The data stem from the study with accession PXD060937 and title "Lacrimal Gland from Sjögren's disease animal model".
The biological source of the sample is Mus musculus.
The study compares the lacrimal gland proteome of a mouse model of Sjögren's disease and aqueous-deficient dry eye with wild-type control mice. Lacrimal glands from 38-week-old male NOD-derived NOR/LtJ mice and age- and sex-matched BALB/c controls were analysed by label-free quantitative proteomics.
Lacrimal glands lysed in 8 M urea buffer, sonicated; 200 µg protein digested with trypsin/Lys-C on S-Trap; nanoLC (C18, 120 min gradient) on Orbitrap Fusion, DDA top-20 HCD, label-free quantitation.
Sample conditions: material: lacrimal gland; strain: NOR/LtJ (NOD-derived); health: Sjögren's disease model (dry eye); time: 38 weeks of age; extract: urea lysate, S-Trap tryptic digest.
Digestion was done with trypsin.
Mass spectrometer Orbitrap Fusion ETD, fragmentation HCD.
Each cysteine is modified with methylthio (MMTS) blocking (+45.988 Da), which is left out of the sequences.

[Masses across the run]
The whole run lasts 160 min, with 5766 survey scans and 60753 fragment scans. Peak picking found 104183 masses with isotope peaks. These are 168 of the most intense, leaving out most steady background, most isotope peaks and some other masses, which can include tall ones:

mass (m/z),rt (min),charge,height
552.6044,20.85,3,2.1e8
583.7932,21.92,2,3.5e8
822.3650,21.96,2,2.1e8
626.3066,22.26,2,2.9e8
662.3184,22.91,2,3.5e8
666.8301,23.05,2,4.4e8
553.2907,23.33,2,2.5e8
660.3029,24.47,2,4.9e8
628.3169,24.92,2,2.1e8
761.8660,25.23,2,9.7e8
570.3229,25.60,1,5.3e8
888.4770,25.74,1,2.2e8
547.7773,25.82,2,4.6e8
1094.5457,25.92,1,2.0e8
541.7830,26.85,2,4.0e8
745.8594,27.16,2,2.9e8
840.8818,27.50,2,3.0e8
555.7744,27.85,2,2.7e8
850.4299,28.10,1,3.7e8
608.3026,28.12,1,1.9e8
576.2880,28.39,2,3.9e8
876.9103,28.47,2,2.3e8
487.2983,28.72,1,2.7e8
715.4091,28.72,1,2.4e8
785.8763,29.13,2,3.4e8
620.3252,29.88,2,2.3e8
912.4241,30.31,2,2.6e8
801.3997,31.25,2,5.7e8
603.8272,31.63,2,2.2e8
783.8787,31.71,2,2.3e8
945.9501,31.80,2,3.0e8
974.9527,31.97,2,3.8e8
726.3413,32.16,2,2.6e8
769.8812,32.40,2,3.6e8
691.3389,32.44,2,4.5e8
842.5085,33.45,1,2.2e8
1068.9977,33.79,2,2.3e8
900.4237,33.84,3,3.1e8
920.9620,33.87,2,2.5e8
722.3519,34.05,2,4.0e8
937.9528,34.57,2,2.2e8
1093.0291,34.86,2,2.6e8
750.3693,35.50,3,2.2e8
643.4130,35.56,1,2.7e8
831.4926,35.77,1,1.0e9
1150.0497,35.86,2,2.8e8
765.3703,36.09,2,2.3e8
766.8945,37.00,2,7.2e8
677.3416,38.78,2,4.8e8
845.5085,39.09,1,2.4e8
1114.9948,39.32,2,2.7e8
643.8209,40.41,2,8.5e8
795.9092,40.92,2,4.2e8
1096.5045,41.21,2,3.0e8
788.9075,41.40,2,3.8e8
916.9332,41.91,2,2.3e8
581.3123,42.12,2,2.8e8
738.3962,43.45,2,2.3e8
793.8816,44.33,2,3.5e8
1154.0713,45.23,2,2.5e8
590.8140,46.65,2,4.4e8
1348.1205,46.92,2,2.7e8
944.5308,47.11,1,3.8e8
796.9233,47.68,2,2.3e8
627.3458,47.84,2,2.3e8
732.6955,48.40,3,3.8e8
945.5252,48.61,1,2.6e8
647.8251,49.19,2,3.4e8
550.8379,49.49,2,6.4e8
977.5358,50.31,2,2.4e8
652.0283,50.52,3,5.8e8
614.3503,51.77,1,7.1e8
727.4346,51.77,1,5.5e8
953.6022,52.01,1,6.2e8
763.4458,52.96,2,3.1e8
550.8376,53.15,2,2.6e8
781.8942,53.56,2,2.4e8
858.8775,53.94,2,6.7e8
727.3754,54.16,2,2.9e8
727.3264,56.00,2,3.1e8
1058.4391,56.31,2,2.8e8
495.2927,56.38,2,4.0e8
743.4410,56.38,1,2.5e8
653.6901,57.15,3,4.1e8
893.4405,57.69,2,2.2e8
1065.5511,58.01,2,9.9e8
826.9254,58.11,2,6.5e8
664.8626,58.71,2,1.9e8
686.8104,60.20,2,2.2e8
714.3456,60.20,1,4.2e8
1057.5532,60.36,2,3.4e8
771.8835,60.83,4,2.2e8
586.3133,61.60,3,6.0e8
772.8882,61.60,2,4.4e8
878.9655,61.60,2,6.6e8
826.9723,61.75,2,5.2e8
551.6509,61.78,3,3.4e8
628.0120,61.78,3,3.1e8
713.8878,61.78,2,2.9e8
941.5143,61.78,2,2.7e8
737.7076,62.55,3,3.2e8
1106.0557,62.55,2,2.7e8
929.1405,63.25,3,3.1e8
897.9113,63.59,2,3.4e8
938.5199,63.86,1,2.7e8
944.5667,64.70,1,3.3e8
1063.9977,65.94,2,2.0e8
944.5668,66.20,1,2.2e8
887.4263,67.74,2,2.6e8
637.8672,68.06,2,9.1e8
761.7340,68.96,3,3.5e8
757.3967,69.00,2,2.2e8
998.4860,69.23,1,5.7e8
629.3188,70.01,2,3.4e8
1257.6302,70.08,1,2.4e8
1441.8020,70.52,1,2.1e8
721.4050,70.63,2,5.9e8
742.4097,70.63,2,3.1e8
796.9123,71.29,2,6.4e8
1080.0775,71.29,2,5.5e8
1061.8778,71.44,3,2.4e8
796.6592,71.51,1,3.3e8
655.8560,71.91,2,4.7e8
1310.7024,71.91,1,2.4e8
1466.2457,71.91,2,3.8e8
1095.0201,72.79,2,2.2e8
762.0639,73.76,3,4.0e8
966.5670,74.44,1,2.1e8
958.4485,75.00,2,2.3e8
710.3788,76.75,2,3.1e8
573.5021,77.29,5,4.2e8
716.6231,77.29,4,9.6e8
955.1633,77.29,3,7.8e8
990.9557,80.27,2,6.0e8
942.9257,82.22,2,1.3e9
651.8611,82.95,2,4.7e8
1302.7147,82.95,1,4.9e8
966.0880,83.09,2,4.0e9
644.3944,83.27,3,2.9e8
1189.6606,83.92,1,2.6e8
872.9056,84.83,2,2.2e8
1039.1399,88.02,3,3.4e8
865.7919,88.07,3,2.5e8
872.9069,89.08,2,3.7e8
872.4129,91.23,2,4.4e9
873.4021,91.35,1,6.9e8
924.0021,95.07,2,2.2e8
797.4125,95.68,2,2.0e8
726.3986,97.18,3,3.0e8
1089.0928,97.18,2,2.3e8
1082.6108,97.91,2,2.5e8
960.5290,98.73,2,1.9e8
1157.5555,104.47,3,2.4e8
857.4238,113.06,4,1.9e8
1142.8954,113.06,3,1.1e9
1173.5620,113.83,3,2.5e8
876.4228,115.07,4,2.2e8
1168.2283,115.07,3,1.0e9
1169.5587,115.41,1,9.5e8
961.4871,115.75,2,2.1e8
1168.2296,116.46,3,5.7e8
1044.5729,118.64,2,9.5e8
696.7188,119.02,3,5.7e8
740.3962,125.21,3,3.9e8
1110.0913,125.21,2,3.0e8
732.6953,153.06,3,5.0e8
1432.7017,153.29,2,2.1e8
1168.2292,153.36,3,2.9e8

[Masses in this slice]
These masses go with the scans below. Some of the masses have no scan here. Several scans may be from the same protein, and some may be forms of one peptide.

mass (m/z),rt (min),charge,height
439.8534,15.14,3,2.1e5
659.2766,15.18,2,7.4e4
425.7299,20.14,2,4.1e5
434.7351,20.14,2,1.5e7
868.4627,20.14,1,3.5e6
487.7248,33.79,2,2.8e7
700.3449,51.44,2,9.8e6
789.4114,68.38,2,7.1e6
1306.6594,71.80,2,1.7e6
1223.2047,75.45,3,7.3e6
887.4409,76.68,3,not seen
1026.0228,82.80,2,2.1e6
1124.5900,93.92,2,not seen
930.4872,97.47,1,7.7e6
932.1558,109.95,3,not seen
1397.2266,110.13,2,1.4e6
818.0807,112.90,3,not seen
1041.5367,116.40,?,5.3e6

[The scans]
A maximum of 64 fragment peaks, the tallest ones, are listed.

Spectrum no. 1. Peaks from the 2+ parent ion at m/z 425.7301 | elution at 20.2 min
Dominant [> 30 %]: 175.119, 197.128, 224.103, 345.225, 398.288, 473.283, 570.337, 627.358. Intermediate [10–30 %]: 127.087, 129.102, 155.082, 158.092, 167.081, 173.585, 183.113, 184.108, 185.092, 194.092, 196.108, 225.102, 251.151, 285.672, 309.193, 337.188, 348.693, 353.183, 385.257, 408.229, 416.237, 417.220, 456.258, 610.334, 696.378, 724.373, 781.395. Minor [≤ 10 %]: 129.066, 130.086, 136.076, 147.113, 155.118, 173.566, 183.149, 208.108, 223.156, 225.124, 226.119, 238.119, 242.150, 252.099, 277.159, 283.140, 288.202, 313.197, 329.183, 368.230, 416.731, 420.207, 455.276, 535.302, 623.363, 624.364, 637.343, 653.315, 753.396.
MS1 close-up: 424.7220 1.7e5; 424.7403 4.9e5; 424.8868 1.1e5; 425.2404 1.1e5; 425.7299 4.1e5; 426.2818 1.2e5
Ranking:
  GPS[-18.0106]GPQGIR (confidence 90%)
Protein: Collagen alpha-2(I) chain (Col1a2, Q01149)
Peak identities: a2 (127.09); b2 (155.08); y1-NH3 (158.09); internal PS[-18.0106] (167.08); y1 (175.12); a3 (196.11); b3 (224.10); internal PQ (226.12); y5-NH3^2+ (277.16); internal GPQ (283.14); y5^2+ (285.67); y2 (288.20); y3 (345.23); y7^2+ (348.69); precursor-NH3^2+ (417.22); y4-H2O (455.28); y4-NH3 (456.26); y4 (473.28); y5 (570.34); y6-NH3 (610.33); y6 (627.36); y7 (696.38)

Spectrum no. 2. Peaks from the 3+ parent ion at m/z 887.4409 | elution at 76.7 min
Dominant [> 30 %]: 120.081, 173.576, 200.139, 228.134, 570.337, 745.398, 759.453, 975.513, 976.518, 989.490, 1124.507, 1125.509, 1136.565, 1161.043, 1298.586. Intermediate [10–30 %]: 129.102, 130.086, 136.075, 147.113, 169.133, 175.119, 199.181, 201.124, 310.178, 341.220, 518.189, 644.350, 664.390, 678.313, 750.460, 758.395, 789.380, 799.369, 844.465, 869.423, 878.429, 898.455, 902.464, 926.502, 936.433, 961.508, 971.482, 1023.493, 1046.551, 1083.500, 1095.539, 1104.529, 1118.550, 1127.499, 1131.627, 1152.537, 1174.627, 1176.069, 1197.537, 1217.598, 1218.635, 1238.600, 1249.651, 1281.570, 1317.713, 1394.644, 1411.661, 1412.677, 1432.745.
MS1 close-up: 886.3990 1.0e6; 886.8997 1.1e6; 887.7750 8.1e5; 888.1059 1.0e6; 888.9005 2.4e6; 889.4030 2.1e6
Ranking:
  KPVEGYDISFLITNFHTEQMYK (confidence 99%)
Protein: Actin-related protein 2/3 complex subunit 4 (Arpc4, P59999)
Peak identities: imm(F) (120.08); y1-H2O (129.10); y1-NH3 (130.09); imm(Y) (136.08); y1 (147.11); y2 (310.18); b7 (789.38); y6 (799.37); b8 (902.46); y7 (936.43); b9-H2O (971.48); b9 (989.49); y8 (1083.50); b10-H2O (1118.55); b10 (1136.57); b20^2+ (1176.07); y9 (1197.54); b11 (1249.65); y10-NH3 (1281.57); y10 (1298.59); y11-NH3 (1394.64); y11 (1411.66)

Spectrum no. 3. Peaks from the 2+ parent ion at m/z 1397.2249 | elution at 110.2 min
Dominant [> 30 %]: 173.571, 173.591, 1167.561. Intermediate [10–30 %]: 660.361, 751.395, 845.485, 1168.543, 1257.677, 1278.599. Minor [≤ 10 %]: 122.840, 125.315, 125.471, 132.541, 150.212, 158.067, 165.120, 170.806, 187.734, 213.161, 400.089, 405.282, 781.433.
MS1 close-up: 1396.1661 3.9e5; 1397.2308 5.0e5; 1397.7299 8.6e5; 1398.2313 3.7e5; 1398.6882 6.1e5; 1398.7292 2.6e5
Ranking:
  TISSSLAVVDLIDAIQPGCINYDLVK (confidence 60%)
  anything else (confidence 40%)
Protein: Plastin-3 (Pls3, Q99K51), if the peptide is right
Peak identities: b7 (660.36); y6 (751.40); y10 (1167.56); y11-NH3 (1278.60)

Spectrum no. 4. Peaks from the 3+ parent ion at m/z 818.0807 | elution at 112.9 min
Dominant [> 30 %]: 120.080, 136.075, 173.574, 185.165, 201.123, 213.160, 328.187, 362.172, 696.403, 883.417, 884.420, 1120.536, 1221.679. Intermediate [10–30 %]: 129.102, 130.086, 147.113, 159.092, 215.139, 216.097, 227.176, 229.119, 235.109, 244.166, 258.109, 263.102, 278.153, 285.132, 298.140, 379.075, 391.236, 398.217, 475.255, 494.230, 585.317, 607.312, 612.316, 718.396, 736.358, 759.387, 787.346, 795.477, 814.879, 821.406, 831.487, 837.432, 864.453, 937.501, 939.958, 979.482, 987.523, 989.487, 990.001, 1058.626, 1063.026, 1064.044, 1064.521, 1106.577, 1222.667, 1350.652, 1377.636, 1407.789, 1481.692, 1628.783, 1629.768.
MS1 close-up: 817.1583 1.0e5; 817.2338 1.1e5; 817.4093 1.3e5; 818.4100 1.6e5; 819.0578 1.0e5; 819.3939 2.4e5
Ranking:
  LVDFVIHFMEEIDKEISEMK (confidence 90%)
Protein: Actin-related protein 2/3 complex subunit 4 (Arpc4, P59999)
Peak identities: imm(F) (120.08); y1-H2O (129.10); y1-NH3 (130.09); y1 (147.11); a2 (185.17); internal IS (201.12); b2 (213.16); internal ID (229.12); internal DF-CO (235.11); internal DF (263.10); y2 (278.15); b3 (328.19); internal VDF (362.17); internal IHF (398.22); b4 (475.26); y4 (494.23); y5 (607.31); y6 (736.36); y13^2+ (814.88); y7 (864.45); y14^2+ (883.42); y15^2+ (939.96); y8 (979.48); y16^2+ (989.49); y17^2+ (1063.03); y18^2+ (1120.54); y11 (1350.65); y12 (1481.69); y13 (1628.78)

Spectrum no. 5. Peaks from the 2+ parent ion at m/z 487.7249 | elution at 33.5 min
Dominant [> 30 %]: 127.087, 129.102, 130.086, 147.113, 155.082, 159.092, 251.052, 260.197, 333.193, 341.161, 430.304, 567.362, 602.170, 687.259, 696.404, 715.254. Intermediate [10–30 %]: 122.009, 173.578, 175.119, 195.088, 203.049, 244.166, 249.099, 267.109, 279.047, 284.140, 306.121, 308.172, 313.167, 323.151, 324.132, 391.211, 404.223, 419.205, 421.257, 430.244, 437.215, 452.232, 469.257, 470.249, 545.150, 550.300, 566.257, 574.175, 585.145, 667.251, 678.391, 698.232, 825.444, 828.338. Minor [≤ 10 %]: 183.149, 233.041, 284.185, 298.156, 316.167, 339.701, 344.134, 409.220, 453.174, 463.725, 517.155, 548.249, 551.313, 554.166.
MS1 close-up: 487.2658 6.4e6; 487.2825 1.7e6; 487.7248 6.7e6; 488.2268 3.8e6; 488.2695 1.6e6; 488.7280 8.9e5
Ranking: no confident match

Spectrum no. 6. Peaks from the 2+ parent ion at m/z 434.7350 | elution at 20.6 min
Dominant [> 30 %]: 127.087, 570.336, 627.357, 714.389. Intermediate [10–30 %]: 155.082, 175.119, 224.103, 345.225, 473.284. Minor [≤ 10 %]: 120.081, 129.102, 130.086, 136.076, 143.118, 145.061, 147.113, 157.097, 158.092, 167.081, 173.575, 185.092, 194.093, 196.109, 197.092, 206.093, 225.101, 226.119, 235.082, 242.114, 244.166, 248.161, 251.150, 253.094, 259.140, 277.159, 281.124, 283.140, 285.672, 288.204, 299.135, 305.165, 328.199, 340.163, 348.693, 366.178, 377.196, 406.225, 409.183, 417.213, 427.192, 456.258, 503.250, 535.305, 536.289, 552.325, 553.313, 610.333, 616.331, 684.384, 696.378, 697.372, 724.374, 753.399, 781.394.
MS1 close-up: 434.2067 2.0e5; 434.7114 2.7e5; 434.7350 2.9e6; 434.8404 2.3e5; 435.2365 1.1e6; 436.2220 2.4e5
Relative to scan 1, the neutral mass is about 18.01 Da heavier. The peaks in common include scan 1's b2, y1, y2, y3, y4, y5, y5^2+ and y6. Moved by the same mass: that scan's b3 to 242.11, y7 to 714.39.
Ranking:
  GPSGPQGIR (confidence 99%)
Protein: Collagen alpha-2(I) chain (Col1a2, Q01149)
Peak identities: a2 (127.09); internal SG (145.06); b2 (155.08); internal PS-CO (157.10); y1-NH3 (158.09); internal PS-H2O (167.08); y1 (175.12); internal PS (185.09); b3-H2O (224.10); internal PQ (226.12); b3 (242.11); y5-NH3^2+ (277.16); b4-H2O (281.12); internal GPQ (283.14); y5^2+ (285.67); y2 (288.20); b4 (299.14); y3-NH3 (328.20); internal GPQG (340.16); y3 (345.23); y7-H2O^2+ (348.69); y8^2+ (406.23); y4-NH3 (456.26); y4 (473.28); y5-NH3 (553.31); y5 (570.34); y6-NH3 (610.33); y6 (627.36); y7-H2O (696.38); y7 (714.39)

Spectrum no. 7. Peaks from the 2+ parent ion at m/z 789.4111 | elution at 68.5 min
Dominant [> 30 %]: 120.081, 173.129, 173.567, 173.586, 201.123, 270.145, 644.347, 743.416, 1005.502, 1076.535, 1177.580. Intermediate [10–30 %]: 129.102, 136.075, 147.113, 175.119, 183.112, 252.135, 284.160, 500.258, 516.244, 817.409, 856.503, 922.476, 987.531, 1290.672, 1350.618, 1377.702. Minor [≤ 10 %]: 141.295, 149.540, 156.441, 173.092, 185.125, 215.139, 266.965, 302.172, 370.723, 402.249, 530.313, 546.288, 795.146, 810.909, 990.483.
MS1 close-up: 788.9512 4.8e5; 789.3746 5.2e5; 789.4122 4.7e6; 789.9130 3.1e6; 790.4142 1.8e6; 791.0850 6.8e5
Ranking:
  VTSLTACLVNQNLR (confidence 99%)
Protein: Thy-1 membrane glycoprotein (Thy1, P01831)
Peak identities: internal TA (173.09); a2 (173.13); y1 (175.12); b2-H2O (183.11); b2 (201.12); internal LT (215.14); b3-H2O (270.15); internal TSL-H2O (284.16); internal TSL (302.17); y3 (402.25); y4 (530.31); y5 (644.35); y6 (743.42); b8-H2O (817.41); y7 (856.50); y8 (1005.50); y9 (1076.54); y10 (1177.58); y11 (1290.67); y12 (1377.70)

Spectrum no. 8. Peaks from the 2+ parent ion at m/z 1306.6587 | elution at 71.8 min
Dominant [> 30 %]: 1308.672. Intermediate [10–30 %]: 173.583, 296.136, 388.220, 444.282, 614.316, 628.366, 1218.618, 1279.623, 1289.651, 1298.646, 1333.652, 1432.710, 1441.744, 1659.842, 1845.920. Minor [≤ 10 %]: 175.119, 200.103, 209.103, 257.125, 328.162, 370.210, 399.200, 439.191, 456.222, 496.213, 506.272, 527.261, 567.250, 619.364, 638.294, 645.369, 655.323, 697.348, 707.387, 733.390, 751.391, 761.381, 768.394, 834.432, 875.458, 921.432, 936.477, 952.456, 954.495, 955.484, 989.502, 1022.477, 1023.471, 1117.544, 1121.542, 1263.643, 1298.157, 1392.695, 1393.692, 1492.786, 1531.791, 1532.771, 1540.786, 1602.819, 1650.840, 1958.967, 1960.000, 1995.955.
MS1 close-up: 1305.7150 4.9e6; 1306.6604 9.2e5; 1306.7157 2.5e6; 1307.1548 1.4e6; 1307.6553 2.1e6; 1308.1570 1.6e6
Ranking:
  AHSPILNTEGTVIGTVTSGCPSPSLK (confidence 99%)
Protein: Aminomethyltransferase, mitochondrial (Amt, Q8CFA2)
Peak identities: b2 (209.10); b3 (296.14); y4 (444.28); b5 (506.27); b6 (619.36); y6 (628.37); b7 (733.39); b8 (834.43); y9 (921.43); y10 (1022.48); b11 (1121.54); y13 (1279.62); precursor-NH3^2+ (1298.16); y14 (1392.70); y14 13C (1393.69)
Another precursor seems to contribute: AQGAAQGAIWGAVVDTQNTEQTLQR [z=2] - y1 (175.12); b2 (200.10); b3 (257.13); b4 (328.16); b5 (399.20); b6 (527.26); y5 (645.37); y7 (875.46); y8 (989.50); y12 (1432.71); y14 (1602.82); y15 (1659.84); y16 (1845.92)

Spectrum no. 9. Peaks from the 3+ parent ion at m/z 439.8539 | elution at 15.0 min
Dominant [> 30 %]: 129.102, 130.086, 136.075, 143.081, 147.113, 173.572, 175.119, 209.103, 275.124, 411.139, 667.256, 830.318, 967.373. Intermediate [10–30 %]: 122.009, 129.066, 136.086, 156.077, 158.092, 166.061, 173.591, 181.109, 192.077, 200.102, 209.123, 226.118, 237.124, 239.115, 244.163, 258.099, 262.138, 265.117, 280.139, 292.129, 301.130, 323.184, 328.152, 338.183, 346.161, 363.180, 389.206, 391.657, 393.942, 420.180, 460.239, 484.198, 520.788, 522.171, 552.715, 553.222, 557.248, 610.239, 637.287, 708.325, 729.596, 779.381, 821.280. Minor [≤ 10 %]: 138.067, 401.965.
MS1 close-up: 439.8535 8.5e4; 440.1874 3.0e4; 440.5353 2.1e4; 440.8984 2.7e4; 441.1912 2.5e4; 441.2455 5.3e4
Ranking:
  AAAHHYGAQCDK (confidence 99%)
Protein: NADH dehydrogenase [ubiquinone] 1 alpha subcomplex subunit 8 (Ndufa8, Q9DCJ5)
Peak identities: y1-H2O (129.10); y1-NH3 (130.09); imm(Y) (136.08); b2 (143.08); y1 (147.11); y2 (262.14); internal AAH (280.14); internal YGA (292.13); internal AHH (346.16); y3 (411.14); y8^2+ (484.20); y4-NH3 (522.17); y9^2+ (552.72); y5 (610.24); y6 (667.26); b7 (708.33); y7 (830.32); y8 (967.37)

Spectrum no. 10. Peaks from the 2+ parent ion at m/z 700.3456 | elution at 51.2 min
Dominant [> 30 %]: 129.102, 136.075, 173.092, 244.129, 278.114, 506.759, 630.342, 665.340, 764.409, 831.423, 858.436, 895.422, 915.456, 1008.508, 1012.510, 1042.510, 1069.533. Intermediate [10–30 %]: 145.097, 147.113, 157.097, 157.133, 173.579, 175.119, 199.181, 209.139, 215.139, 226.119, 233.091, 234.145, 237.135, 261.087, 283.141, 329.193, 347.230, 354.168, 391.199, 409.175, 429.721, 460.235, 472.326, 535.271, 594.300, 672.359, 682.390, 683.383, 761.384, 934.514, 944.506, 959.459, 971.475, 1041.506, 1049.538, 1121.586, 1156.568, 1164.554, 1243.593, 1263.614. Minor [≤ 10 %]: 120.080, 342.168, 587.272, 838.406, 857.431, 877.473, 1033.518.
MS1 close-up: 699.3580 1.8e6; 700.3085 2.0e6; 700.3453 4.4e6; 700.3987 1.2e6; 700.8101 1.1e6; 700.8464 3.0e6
Ranking:
  GVSSGPGPMGLMGPR (confidence 99%)
Protein: Collagen alpha-2(I) chain (Col1a2, Q01149)
Peak identities: a2 (129.10); b2 (157.10); y1 (175.12); b3-H2O (226.12); b3 (244.13); y3 (329.19); y8^2+ (429.72); y4 (460.24); y10^2+ (506.76); y11^2+ (535.27); internal PMGLMG (587.27); y6 (630.34); y7 (761.38); y8 (858.44); y9 (915.46); y10 (1012.51); y11 (1069.53); y12 (1156.57); y13 (1243.59)

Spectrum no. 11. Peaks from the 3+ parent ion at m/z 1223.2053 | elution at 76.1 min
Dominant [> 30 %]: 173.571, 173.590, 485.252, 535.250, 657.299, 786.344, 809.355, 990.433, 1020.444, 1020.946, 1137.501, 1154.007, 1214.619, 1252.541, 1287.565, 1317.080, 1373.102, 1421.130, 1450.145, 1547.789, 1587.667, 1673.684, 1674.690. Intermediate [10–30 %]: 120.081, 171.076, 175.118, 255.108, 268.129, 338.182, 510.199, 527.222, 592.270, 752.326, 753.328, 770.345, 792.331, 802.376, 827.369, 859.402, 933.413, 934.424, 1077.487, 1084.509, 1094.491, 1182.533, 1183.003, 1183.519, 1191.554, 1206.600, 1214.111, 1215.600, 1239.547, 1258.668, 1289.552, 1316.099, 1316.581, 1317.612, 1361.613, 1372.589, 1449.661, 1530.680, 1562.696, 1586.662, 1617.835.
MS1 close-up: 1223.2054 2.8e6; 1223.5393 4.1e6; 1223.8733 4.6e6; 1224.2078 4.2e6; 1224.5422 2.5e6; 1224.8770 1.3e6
Ranking:
  GSQGSQGPAGPP[+15.9949]GPP[+15.9949]GPP[+15.9949]GPP[+15.9949]GVSGGGYDFGFEGDFYR (confidence 60%)
  anything else (confidence 40%)
Protein: Collagen alpha-2(I) chain (Col1a2, Q01149), if the peptide is right
Peak identities: imm(F) (120.08); internal P[+15.9949]G (171.08); y1 (175.12); b3-H2O (255.11); internal GPP[+15.9949] (268.13); y2 (338.18); y3 (485.25); b6-H2O (527.22); internal PP[+15.9949]GPP[+15.9949]G (535.25); y5 (657.30); b9-H2O (752.33); b9-NH3 (753.33); b9 (770.35); y6 (786.34); b10-H2O (809.36); b10 (827.37); y7 (933.41); y7 13C (934.42); y8 (990.43); y19^2+ (1020.44); y19^2+ 13C (1020.95); b13 (1094.49); y9 (1137.50); y22^2+ (1154.01); y23^2+ (1182.53); b14 (1191.55); y10 (1252.54); y25^2+ (1287.57); y26^2+ (1316.10); b16 (1361.61); y27^2+ (1372.59); y27^2+ 13C (1373.10); y28^2+ (1421.13); y29^2+ (1449.66); y14 (1586.66); y14 13C (1587.67); y15 (1673.68); y15 13C (1674.69)

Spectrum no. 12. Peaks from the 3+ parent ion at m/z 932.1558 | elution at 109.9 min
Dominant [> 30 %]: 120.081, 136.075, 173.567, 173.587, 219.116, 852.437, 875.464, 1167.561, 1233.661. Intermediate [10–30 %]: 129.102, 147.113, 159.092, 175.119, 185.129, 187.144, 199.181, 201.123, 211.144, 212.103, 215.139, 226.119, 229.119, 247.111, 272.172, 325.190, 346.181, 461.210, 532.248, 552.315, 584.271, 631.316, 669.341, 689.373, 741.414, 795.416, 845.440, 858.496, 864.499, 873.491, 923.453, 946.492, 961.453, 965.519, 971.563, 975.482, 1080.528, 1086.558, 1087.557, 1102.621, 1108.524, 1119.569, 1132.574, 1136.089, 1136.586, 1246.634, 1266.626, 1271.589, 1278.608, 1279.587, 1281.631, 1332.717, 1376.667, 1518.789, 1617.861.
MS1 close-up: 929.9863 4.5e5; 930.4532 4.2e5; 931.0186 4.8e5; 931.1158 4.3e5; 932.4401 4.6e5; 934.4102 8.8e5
Ranking:
  TISSSLAVVDLIDAIQPGCINYDLVK with an M+1 precursor (confidence 30%)
  anything else (confidence 70%)
Protein: Plastin-3 (Pls3, Q99K51), if the peptide is right
Peak identities: y1-H2O (129.10); imm(Y) (136.08); y1 (147.11); a2 (187.14); b2 (215.14); y10^2+ (584.27); b8-H2O (741.41); b9 (858.50); y7 (864.50); y10 (1167.56); y23^2+ (1246.63); y11-NH3 (1278.61); y24-NH3^2+ (1281.63)

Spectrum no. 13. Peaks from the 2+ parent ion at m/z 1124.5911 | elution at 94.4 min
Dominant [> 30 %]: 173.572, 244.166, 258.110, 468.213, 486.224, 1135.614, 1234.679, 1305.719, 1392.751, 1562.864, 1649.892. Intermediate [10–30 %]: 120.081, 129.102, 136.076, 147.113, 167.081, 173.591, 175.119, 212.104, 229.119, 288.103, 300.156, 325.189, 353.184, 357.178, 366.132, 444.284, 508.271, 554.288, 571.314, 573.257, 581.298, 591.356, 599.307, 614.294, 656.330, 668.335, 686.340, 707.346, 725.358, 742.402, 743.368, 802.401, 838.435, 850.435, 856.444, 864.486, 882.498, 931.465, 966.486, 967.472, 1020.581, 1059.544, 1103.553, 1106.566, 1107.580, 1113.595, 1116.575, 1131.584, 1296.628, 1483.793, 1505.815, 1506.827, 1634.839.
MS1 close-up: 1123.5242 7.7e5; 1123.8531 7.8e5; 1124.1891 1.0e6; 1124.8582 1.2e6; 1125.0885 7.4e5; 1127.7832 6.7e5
Ranking:
  EGALDLSGLSAVDTSQLFSIPK (confidence 99%)
Protein: Phosphoenolpyruvate carboxykinase [GTP], mitochondrial (Pck2, Q8BH04)
Peak identities: imm(F) (120.08); y1-H2O (129.10); y1 (147.11); internal LD (229.12); y2 (244.17); b3 (258.11); internal ALD (300.16); b4-H2O (353.18); internal GALD (357.18); y4 (444.28); b5-H2O (468.21); b5 (486.22); a6 (571.31); b6-H2O (581.30); y5 (591.36); b6 (599.31); b7-H2O (668.34); b7 (686.34); b8-H2O (725.36); b8 (743.37); b9-H2O (838.44); b9 (856.44); y9 (1020.58); b12 (1113.60); y10 (1135.61); y11 (1234.68); y12 (1305.72); y13 (1392.75); y14 (1505.82); y14 13C (1506.83); y15 (1562.86); y16 (1649.89)

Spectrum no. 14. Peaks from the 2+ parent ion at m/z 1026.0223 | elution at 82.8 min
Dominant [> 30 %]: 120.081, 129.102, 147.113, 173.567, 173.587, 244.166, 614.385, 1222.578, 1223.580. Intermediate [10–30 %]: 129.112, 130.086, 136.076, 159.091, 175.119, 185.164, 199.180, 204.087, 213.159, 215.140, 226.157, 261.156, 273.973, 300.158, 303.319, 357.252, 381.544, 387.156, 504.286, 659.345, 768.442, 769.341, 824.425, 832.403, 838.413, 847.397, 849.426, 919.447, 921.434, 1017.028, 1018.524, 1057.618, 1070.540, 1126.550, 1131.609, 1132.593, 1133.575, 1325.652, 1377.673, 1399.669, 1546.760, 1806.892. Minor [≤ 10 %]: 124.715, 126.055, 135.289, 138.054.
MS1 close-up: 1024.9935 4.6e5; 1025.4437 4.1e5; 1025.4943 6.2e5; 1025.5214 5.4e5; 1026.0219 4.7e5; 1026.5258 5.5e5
Ranking:
  KFLDGNELTLADCNLLPK with an M+1 precursor (confidence 90%)
Protein: Chloride intracellular channel protein 1 (Clic1, Q9Z1Q5)
Peak identities: imm(F) (120.08); y1-H2O (129.10); y1-NH3 (130.09); y1 (147.11); y2-H2O (226.16); y2 (244.17); internal LAD (300.16); y3 (357.25); b4 (504.29); b12^2+ (659.35); b15^2+ (847.40); y8 (919.45); precursor-NH3^2+ (1017.03); b9 (1018.52); b10 (1131.61); y10 (1133.58); y14 (1546.76); b16 (1806.89)

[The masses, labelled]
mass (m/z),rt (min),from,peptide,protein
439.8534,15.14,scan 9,AAAHHYGAQCDK,Ndufa8
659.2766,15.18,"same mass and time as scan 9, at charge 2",AAAHHYGAQCDK,Ndufa8
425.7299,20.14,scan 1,GPS[-18.0106]GPQGIR,Col1a2
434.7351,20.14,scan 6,GPSGPQGIR,Col1a2
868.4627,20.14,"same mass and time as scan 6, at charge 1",GPSGPQGIR,Col1a2
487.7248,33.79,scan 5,unlabelled,-
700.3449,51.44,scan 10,GVSSGPGPMGLMGPR,Col1a2
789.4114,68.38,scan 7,VTSLTACLVNQNLR,Thy1
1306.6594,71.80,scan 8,AHSPILNTEGTVIGTVTSGCPSPSLK,Amt
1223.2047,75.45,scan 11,GSQGSQGPAGPP[+15.9949]GPP[+15.9949]GPP[+15.9949]GPP[+15.9949]GVSGGGYDFGFEGDFYR (uncertain),"Col1a2, if the peptide is right"
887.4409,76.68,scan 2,KPVEGYDISFLITNFHTEQMYK,Arpc4
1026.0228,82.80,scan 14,KFLDGNELTLADCNLLPK with an M+1 precursor,Clic1
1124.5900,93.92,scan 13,EGALDLSGLSAVDTSQLFSIPK,Pck2
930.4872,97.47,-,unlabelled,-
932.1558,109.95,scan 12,TISSSLAVVDLIDAIQPGCINYDLVK with an M+1 precursor (only a guess),"Pls3, if the peptide is right"
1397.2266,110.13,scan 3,TISSSLAVVDLIDAIQPGCINYDLVK (uncertain),"Pls3, if the peptide is right"
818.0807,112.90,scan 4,LVDFVIHFMEEIDKEISEMK,Arpc4
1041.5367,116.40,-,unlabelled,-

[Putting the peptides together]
- Scans 1, 6 and 10: 2 peptides of Collagen alpha-2(I) chain (Col1a2, Q01149). These scans cover residues 91-105 and 1003-1011 of its 1372 residues. Scan 11 may belong here too.
- Scans 2 and 4: 2 peptides of Actin-related protein 2/3 complex subunit 4 (Arpc4, P59999). These scans cover residues 107-128 and 131-150 of its 168 residues.